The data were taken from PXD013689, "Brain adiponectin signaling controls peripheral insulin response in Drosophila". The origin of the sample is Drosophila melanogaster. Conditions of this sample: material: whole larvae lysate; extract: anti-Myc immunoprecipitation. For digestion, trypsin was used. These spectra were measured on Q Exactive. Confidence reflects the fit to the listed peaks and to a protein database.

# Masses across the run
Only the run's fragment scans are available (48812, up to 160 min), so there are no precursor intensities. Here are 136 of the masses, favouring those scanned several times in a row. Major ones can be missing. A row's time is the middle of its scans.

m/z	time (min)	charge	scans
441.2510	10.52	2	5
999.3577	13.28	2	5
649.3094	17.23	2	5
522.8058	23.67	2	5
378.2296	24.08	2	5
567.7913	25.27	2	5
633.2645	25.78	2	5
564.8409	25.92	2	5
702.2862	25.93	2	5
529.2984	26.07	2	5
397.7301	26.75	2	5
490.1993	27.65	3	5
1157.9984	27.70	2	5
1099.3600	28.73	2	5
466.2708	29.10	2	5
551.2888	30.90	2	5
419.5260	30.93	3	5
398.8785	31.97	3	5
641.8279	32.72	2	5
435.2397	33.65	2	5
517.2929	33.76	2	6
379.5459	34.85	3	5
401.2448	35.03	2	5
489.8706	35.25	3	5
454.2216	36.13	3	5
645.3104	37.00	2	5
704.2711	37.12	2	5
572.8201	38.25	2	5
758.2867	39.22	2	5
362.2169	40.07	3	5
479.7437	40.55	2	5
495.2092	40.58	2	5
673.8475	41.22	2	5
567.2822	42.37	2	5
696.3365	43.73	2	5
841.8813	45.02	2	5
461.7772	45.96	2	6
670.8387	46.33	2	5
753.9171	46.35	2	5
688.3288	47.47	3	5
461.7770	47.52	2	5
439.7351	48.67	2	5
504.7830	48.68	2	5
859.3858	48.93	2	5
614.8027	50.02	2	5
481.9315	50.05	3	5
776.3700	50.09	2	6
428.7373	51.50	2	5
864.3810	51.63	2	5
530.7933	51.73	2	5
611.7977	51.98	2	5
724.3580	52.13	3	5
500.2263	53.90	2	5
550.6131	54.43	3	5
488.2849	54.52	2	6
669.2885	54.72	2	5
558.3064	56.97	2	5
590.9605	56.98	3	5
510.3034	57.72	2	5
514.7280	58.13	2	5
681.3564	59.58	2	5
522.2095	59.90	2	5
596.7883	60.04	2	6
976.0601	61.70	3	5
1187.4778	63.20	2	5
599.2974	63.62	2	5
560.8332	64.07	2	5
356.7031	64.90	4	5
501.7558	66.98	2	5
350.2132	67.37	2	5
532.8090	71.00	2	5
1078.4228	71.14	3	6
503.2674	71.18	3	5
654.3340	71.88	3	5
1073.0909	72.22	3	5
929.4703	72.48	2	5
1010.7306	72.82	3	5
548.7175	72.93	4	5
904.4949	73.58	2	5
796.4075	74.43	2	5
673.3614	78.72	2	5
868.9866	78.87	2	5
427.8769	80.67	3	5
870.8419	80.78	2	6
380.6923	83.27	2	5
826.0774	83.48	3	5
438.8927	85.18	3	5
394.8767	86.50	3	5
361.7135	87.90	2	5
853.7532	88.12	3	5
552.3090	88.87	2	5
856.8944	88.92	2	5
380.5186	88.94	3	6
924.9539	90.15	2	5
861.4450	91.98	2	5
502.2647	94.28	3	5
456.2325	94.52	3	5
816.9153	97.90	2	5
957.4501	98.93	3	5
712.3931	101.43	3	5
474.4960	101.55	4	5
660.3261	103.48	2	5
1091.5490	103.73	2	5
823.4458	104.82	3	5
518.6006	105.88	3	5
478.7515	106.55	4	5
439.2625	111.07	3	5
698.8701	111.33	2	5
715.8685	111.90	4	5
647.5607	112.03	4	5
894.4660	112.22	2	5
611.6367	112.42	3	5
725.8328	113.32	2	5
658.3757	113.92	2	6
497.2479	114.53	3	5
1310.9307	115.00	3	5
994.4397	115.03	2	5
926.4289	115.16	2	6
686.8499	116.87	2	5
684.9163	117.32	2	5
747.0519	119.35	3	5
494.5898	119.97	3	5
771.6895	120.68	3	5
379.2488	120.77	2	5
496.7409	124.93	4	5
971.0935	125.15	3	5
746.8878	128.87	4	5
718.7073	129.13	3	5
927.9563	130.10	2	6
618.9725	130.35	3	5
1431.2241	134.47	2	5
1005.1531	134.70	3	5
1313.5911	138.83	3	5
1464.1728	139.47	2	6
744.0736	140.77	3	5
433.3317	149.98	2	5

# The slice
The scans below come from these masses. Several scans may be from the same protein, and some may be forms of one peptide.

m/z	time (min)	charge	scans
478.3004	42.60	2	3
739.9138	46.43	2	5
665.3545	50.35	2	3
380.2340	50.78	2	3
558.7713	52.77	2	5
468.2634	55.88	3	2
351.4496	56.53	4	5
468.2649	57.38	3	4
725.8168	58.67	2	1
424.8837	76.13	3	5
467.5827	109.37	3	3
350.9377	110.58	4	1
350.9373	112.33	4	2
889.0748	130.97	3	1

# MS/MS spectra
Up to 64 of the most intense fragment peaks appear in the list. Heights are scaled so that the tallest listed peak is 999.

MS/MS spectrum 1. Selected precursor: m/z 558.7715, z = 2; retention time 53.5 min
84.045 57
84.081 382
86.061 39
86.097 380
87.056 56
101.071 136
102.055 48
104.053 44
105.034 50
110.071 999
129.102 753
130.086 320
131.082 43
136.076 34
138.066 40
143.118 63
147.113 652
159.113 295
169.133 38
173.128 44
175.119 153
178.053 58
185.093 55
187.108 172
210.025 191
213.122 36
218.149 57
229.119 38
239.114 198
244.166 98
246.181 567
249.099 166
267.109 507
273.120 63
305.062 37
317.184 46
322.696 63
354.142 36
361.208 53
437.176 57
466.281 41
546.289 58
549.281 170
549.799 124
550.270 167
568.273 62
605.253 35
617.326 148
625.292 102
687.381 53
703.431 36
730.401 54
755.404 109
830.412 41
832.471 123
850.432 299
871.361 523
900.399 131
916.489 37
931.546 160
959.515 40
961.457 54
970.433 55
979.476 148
Peak annotations: 84.045 immonium E-H2O, 84.081 immonium K-NH3, 86.097 immonium L/I, 102.055 immonium E, 104.053 immonium M, 110.071 immonium H, 129.102 y1-H2O, 130.086 y1-NH3, 147.113 y1, 239.114 a2, 246.181 y2, 249.099 b2-H2O, 267.109 b2, 354.142 b3, 361.208 y3, 437.176 b4-H2O, 568.273 b5, 625.292 b6, 850.432 y8, 871.361 b8, 961.457 y9-H2O, 970.433 b9, 979.476 y9
Interpretation: HESTLGMDVK
Match confidence: very strong, 99%

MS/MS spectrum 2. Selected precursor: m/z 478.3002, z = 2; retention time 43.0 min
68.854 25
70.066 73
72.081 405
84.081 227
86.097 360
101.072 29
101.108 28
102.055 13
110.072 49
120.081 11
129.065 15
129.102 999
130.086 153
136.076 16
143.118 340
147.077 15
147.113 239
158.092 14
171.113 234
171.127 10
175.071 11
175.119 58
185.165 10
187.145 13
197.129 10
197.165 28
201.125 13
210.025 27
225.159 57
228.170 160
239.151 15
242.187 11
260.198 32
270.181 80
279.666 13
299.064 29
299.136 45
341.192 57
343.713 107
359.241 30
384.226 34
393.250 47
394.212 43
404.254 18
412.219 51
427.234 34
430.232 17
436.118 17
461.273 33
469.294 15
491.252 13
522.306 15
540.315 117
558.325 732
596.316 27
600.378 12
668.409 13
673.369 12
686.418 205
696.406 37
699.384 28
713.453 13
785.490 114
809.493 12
Peak annotations: 70.066 immonium P, 72.081 immonium V, 84.081 immonium K-NH3, 86.097 immonium L/I, 101.108 immonium K, 129.102 y1-H2O, 130.086 y1-NH3, 143.118 a2, 147.113 y1, 171.113 b2, 242.187 a3, 260.198 y2, 270.181 b3, 343.713 y5++, 393.250 y6++, 469.294 precursor-H2O++, 540.315 int. K(gg)SPI, 668.409 y5-H2O, 686.418 y5, 696.406 b6, 785.490 y6, 809.493 b7
Interpretation: GLVK(gg)SPIK
Match confidence: very weak, 30%

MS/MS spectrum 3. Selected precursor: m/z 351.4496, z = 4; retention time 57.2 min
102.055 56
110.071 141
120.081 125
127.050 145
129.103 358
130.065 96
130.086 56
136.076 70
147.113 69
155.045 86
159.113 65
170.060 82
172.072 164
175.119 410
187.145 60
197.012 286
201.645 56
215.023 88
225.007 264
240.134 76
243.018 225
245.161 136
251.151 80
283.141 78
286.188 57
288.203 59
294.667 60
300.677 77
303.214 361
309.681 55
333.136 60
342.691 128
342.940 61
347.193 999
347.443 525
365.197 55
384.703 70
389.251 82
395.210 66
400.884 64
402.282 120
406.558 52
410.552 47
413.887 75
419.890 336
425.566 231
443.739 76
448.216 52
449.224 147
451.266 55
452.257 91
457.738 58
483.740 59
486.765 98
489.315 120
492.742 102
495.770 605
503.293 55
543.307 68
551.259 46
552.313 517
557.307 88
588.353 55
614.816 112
Peak annotations: 102.055 immonium E, 172.072 int. GN, 175.119 y1, 201.645 y3++, 245.161 y4++, 283.141 b3-NH3, 286.188 y2-NH3, 300.677 y5-H2O++, 303.214 y2, 309.681 y5++, 347.193 precursor-NH3++++, 347.443 precursor-NH3++++ M+1, 365.197 y6-H2O++, 384.703 b7-NH3++, 402.282 y3, 406.558 y10+++, 425.566 y11+++, 443.739 y7-NH3++, 449.224 b8-NH3++, 452.257 y7++, 457.738 b8++, 486.765 y8-H2O++, 489.315 y4, 492.742 b9-NH3++, 495.770 y8++, 543.307 y9-H2O++, 552.313 y9++
Interpretation: KGNLSREESVKR
Match confidence: very strong, 99%

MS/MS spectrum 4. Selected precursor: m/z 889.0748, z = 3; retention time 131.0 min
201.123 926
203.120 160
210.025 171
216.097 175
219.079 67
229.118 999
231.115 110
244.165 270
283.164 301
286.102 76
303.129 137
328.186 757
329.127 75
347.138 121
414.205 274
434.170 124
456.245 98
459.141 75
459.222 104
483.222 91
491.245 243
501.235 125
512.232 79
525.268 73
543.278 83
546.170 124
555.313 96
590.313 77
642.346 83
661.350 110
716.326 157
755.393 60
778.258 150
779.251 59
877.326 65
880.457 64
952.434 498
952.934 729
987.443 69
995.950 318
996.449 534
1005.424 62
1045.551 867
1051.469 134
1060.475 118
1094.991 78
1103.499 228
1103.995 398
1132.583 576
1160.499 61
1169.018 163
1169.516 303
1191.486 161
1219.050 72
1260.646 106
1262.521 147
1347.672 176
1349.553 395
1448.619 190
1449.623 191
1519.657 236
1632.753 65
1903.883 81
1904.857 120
Peak annotations: none made
Interpretation: no peptide assigned

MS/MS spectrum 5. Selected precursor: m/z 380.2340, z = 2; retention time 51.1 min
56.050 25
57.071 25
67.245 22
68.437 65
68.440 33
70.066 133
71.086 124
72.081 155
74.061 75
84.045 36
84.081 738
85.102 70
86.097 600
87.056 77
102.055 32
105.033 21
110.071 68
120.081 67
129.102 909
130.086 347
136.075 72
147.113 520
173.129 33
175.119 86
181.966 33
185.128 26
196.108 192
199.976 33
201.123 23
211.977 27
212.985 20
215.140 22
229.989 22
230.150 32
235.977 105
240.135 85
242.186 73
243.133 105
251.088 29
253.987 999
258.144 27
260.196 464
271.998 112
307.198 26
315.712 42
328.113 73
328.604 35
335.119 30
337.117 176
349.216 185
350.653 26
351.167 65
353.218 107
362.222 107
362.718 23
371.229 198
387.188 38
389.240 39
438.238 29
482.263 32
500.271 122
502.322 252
Peak annotations: 72.081 immonium V, 74.061 a1, 84.045 immonium E-H2O, 84.081 immonium K-NH3, 86.097 immonium L/I, 102.055 immonium E, 129.102 y1-H2O, 130.086 y1-NH3, 147.113 y1, 173.129 a2, 201.123 b2, 230.150 a3, 240.135 b3-H2O, 242.186 y2-H2O, 258.144 b3, 260.196 y2, 371.229 precursor-H2O++, 387.188 b4, 482.263 b5-H2O, 500.271 b5, 502.322 y4
Interpretation: TVGEILK
Match confidence: strong, 95%

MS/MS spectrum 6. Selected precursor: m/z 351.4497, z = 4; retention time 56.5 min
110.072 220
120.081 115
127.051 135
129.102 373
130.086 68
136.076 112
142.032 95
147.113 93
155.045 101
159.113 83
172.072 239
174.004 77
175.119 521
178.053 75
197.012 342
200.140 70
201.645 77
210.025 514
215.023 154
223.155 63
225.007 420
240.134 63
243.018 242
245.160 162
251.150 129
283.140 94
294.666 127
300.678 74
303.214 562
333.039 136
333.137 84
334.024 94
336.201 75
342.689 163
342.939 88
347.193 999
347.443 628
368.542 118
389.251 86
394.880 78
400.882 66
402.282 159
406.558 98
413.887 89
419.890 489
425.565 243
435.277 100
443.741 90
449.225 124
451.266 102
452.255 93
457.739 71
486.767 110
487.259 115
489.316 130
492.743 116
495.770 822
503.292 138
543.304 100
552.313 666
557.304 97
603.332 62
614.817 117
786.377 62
The same precursor as scan 3. Recurring here: that scan's y3++, y4, y4++, y7++, y8++, y9++, y10+++ and y11+++.
Peak annotations: 172.072 int. GN, 175.119 y1, 201.645 y3++, 245.160 y4++, 283.140 b3-NH3, 300.678 y5-H2O++, 303.214 y2, 347.193 precursor-NH3++++, 347.443 precursor-NH3++++ M+1, 368.542 y9+++, 402.282 y3, 406.558 y10+++, 425.565 y11+++, 443.741 y7-NH3++, 449.225 b8-NH3++, 452.255 y7++, 457.739 b8++, 486.767 y8-H2O++, 487.259 y8-NH3++, 489.316 y4, 492.743 b9-NH3++, 495.770 y8++, 543.304 y9-H2O++, 552.313 y9++
Interpretation: KGNLSREESVKR
Match confidence: very strong, 99%

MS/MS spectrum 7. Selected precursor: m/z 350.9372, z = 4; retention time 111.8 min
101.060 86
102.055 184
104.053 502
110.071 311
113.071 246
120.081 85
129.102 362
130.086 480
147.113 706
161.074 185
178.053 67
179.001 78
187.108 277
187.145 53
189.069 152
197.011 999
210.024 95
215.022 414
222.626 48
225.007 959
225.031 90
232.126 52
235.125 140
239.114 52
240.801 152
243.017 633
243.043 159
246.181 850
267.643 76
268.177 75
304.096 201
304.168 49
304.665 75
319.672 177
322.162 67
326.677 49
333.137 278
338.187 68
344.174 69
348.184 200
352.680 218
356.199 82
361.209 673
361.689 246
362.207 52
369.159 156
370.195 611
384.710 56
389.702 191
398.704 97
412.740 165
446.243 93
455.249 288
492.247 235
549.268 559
Against scan 1, this peptide measures about 284.19 Da heavier. Shared peaks include scan 1's y1, y2 and y3.
Peak annotations: 102.055 immonium E, 104.053 immonium M, 110.071 immonium H, 129.102 y1-H2O, 130.086 y1-NH3, 147.113 y1, 161.074 int. GM-CO, 189.069 int. GM, 246.181 y2, 267.643 b4-NH3++, 268.177 b2-NH3, 304.096 int. GMD, 319.672 b5++, 361.209 y3, 370.195 b6++, 446.243 b8-H2O++, 455.249 b8++, 492.247 y4, 549.268 y5
Interpretation: KRHESTLGMDVK
Match confidence: very strong, 99%

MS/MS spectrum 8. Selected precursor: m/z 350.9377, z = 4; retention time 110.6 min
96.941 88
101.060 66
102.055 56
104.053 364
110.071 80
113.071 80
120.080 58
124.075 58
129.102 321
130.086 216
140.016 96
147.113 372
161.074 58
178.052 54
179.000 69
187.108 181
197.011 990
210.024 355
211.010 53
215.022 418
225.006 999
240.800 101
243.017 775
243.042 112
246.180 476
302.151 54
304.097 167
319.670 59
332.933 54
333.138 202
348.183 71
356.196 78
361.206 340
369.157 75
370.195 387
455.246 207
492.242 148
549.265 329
Same precursor as scan 7. Shared peaks include scan 7's b5++, b6++, b8++, y1, y2, y3, y4 and y5.
Peak annotations: 102.055 immonium E, 104.053 immonium M, 110.071 immonium H, 129.102 y1-H2O, 130.086 y1-NH3, 147.113 y1, 246.180 y2, 302.151 int. LGM, 319.670 b5++, 361.206 y3, 370.195 b6++, 455.246 b8++, 492.242 y4, 549.265 y5
Interpretation: KRHESTLGMDVK
Match confidence: very strong, 99%

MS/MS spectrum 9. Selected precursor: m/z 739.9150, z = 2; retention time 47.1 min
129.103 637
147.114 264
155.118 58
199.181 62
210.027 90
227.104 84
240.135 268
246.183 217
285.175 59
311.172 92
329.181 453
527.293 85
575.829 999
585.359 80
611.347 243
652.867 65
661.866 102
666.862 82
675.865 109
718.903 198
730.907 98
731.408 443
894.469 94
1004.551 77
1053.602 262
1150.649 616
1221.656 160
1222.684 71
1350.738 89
Peak annotations: 129.103 y1-H2O, 147.114 y1, 227.104 int. PE, 240.135 b2-H2O, 246.183 y2, 311.172 b3-H2O, 329.181 b3, 527.293 y9++, 575.829 y10++, 585.359 y5, 611.347 y11++, 666.862 b12++, 675.865 y12++, 730.907 precursor-H2O++, 731.408 precursor-NH3++, 894.469 b8, 1053.602 y9, 1150.649 y10, 1350.738 y12
Interpretation: KEAPPNEKPEIVK
Match confidence: very strong, 99%

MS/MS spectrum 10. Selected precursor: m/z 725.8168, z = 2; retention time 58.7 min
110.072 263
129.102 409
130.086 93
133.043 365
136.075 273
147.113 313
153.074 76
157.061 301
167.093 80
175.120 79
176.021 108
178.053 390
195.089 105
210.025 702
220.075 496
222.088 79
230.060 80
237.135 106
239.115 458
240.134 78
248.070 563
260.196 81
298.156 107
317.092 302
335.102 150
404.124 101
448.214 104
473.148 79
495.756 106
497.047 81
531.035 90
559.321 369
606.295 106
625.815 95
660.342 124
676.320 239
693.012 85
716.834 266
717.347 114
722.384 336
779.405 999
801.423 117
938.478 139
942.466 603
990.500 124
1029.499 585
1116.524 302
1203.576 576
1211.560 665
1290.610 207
Peak annotations: 129.102 y1-H2O, 130.086 y1-NH3, 133.043 a1, 136.075 immonium Y, 147.113 y1, 220.075 a2, 230.060 b2-H2O, 248.070 b2, 260.196 y2, 317.092 b3-H2O, 335.102 b3, 404.124 b4-H2O, 559.321 y5, 722.384 y6, 779.405 y7, 942.466 y8, 1029.499 y9, 1116.524 y10, 1203.576 y11, 1290.610 y12
Interpretation: C(cam)SSSSYGYGNQIK
Match confidence: very strong, 99%

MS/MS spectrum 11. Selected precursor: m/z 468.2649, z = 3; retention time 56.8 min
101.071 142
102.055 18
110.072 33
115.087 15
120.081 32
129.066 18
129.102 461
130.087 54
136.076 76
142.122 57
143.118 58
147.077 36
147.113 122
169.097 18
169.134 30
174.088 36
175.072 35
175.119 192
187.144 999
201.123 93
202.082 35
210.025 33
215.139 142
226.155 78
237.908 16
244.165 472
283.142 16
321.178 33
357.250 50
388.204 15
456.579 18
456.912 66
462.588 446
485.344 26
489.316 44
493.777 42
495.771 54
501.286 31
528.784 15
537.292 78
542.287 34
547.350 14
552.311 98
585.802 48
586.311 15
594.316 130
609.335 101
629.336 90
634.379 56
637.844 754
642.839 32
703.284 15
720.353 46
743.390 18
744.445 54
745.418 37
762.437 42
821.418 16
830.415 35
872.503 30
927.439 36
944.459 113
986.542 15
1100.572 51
The same neutral mass as scan 6, in a different charge state and at about the same time. Recurring here: scan 6's y1, y4, y8++ and y9++.
Peak annotations: 102.055 immonium E, 169.097 b2-NH3, 175.119 y1, 283.142 b3-NH3, 462.588 precursor-NH3+++, 489.316 y4, 495.771 y8++, 552.311 y9++, 609.335 y10++, 629.336 y11-NH3++, 637.844 y11++, 1100.572 b10
Interpretation: KGNLSREESVKR
Match confidence: very strong, 99%
Likely also present: TINSNQC(cam)VKIPK, 3+, precursor 467.92. Ions: 147.113 y1, 215.139 b2, 244.165 y2, 357.250 y3, 485.344 y4, 744.445 y6, 872.503 y7, 986.542 y8

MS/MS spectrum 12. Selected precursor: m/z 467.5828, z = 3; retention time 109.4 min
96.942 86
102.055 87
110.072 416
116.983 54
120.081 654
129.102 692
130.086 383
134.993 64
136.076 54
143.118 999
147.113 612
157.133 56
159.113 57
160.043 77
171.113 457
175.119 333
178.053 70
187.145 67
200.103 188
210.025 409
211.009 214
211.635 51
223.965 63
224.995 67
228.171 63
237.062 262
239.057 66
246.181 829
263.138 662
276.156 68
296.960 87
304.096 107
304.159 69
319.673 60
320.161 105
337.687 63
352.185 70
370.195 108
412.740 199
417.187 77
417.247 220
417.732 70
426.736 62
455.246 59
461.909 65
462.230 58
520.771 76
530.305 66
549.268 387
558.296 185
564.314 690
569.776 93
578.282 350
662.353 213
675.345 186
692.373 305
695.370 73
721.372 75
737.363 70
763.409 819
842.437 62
The same neutral mass as scan 8, at another charge. The peaks in common include that scan's b5++, b6++, b8++, y1, y2 and y5.
Peak annotations: 102.055 immonium E, 110.072 immonium H, 129.102 y1-H2O, 130.086 y1-NH3, 147.113 y1, 211.635 b3++, 228.171 y2-H2O, 246.181 y2, 276.156 b4++, 304.096 int. GMD, 319.673 b5++, 370.195 b6++, 417.732 b7-H2O++, 426.736 b7++, 455.246 b8++, 461.909 precursor-NH3+++, 520.771 b9++, 549.268 y5, 569.776 b10-NH3++, 578.282 b10++, 662.353 y6, 721.372 b6-H2O, 763.409 y7
Interpretation: KRHESTLGMDVK
Match confidence: very strong, 99%

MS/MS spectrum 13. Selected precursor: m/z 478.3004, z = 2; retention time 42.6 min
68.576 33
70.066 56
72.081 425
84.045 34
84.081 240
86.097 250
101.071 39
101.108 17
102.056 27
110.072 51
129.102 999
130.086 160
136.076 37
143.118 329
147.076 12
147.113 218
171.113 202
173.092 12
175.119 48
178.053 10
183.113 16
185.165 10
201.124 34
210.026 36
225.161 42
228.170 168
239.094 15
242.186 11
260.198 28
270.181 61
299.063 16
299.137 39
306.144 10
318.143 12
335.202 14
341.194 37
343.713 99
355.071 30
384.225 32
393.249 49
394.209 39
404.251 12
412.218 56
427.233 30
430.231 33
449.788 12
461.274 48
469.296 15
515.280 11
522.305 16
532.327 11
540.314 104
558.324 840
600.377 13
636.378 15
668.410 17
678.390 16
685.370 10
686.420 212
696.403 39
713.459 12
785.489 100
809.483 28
Peak annotations: 70.066 immonium P, 72.081 immonium V, 84.081 immonium K-NH3, 86.097 immonium L/I, 101.108 immonium K, 129.102 y1-H2O, 130.086 y1-NH3, 143.118 a2, 147.113 y1, 171.113 b2, 242.186 a3, 260.198 y2, 270.181 b3, 335.202 y5-NH3++, 343.713 y5++, 393.249 y6++, 427.233 int. K(gg)SP, 449.788 y7++, 469.296 precursor-H2O++, 540.314 int. K(gg)SPI, 668.410 y5-H2O, 678.390 b6-H2O, 686.420 y5, 696.403 b6, 785.489 y6, 809.483 b7
Interpretation: GLVK(gg)SPIK
Match confidence: moderate, 65%

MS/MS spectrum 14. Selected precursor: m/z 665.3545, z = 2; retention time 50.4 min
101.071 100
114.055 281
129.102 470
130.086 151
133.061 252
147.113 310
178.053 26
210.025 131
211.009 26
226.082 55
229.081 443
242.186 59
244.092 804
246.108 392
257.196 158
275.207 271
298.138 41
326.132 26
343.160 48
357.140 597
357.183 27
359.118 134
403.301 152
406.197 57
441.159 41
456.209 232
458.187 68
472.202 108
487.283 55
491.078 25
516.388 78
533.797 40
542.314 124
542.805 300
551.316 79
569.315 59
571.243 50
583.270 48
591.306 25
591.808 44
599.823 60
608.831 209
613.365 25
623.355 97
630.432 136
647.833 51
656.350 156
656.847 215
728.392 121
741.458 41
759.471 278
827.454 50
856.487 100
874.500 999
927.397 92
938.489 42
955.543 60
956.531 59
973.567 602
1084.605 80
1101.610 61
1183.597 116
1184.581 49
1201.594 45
Peak annotations: 101.071 immonium Q, 114.055 b1, 129.102 y1-H2O, 130.086 y1-NH3, 147.113 y1, 229.081 b2, 242.186 int. LK, 244.092 int. DQ, 257.196 y2-H2O, 275.207 y2, 343.160 int. DQV, 357.140 b3, 359.118 int. DEN, 403.301 y3, 456.209 b4, 458.187 int. DQVD, 472.202 int. QVDE, 487.283 y8++, 516.388 y4, 542.314 y9-H2O++, 542.805 y9-NH3++, 551.316 y9++, 599.823 y10-H2O++, 608.831 y10++, 630.432 y5, 656.350 precursor-H2O++, 656.847 precursor-NH3++, 741.458 y6-H2O, 759.471 y6, 856.487 y7-H2O, 874.500 y7, 927.397 b8, 956.531 y8-NH3, 973.567 y8, 1084.605 y9-NH3, 1183.597 b10
Interpretation: (ac)-ADQVDENLKKK
Match confidence: very strong, 99%

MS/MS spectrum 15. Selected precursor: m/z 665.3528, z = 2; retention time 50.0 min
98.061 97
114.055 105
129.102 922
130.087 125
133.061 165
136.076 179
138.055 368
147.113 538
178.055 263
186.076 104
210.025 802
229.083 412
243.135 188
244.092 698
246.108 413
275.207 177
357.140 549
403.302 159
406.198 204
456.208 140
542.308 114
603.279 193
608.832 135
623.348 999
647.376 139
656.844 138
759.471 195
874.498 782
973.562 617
The same precursor as scan 14 and at about the same time. The peaks in common include scan 14's b4, y1, y2, y3, y6, y7, y8 and y10++.
Peak annotations: 114.055 b1, 129.102 y1-H2O, 130.087 y1-NH3, 147.113 y1, 229.083 b2, 244.092 int. DQ, 275.207 y2, 357.140 b3, 403.302 y3, 456.208 b4, 542.308 y9-H2O++, 608.832 y10++, 656.844 precursor-NH3++, 759.471 y6, 874.498 y7, 973.562 y8
Interpretation: (ac)-ADQVDENLKKK
Match confidence: very strong, 99%

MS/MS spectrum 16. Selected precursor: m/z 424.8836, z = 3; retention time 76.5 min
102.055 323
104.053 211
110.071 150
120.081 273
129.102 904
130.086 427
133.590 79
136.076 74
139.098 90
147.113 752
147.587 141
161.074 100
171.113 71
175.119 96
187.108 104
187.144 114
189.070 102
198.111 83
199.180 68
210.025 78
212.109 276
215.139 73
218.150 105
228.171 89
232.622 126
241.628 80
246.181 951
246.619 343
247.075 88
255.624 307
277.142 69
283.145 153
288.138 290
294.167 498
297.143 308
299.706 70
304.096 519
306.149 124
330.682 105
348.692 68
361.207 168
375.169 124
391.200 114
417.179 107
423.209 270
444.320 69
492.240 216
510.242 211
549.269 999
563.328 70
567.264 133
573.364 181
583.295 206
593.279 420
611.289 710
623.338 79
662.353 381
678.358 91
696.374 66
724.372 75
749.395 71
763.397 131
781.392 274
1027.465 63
Against scan 7, the neutral mass is about 128.09 Da lighter. The peaks in common include scan 7's y1, y2, y3 and y5. Moved by the same mass, divided by the ion's charge: that scan's b5++ to 255.624 (b4++ here), b6++ to 306.149 (b5++ here), b8++ to 391.200 (b7++ here).
Peak annotations: 102.055 immonium E, 104.053 immonium M, 110.071 immonium H, 129.102 y1-H2O, 130.086 y1-NH3, 147.113 y1, 147.587 b2++, 161.074 int. GM-CO, 171.113 int. LG, 187.144 int. TL-CO, 189.070 int. GM, 212.109 b3++, 215.139 int. TL, 228.171 y2-H2O, 246.181 y2, 246.619 b4-H2O++, 247.075 int. MD, 255.624 b4++, 277.142 b2-NH3, 294.167 b2, 297.143 b5-H2O++, 304.096 int. GMD, 306.149 b5++, 361.207 y3, 391.200 b7++, 417.179 int. LGMD, 423.209 b3, 510.242 b4, 549.269 y5, 583.295 a5, 593.279 b5-H2O, 611.289 b5, 662.353 y6, 696.374 a6, 724.372 b6, 763.397 y7, 781.392 b7, 1027.465 b9
Interpretation: RHESTLGMDVK
Match confidence: very strong, 99%

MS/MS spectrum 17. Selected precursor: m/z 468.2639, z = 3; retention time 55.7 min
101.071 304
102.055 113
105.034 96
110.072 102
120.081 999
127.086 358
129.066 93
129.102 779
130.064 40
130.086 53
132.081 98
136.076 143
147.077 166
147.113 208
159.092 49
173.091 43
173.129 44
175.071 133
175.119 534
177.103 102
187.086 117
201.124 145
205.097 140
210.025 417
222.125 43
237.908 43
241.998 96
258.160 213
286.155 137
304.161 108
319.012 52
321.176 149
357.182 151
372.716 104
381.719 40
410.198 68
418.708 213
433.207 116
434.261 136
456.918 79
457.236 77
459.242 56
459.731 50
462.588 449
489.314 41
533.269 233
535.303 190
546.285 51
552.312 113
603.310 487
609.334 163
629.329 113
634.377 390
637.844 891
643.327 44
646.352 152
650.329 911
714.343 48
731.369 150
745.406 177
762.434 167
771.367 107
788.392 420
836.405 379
Same neutral mass as scan 6, at another charge. The peaks in common include scan 6's y1, y4 and y9++.
Peak annotations: 102.055 immonium E, 175.119 y1, 462.588 precursor-NH3+++, 489.314 y4, 552.312 y9++, 609.334 y10++, 629.329 y11-NH3++, 637.844 y11++
Interpretation: KGNLSREESVKR
Match confidence: strong, 90%

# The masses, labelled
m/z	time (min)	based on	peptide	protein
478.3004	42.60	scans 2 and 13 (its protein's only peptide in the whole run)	GLVK(gg)SPIK (uncertain)	ADH1 of Saccharomyces cerevisiae, a contaminant, if the peptide is right (rests on one peptide)
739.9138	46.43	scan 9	KEAPPNEKPEIVK	RpS15
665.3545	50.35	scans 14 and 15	(ac)-ADQVDENLKKK	RpS15
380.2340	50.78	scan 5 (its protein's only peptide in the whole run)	TVGEILK	Dic3 (rests on one peptide)
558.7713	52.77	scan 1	HESTLGMDVK	RpL29
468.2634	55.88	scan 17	KGNLSREESVKR	RpL29
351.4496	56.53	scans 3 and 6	KGNLSREESVKR	RpL29
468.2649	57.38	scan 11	KGNLSREESVKR	RpL29
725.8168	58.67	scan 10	C(cam)SSSSYGYGNQIK	betaTry
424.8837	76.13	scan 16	RHESTLGMDVK	RpL29
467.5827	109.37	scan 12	KRHESTLGMDVK	RpL29
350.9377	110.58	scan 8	KRHESTLGMDVK	RpL29
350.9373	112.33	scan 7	KRHESTLGMDVK	RpL29
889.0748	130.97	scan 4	no label	-

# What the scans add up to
- Scans 1, 3, 6, 7, 8, 11, 12, 16 and 17: 4 peptides of Large ribosomal subunit protein eL29 (RpL29, Q24154). These scans cover residues 27-38 and 48-59 of its 76 residues.
- Scans 9, 14 and 15: 2 peptides of 40S ribosomal protein S15 (RpS15, Q7JZW2). These scans cover residues 2-12 and 68-80 of its 148 residues.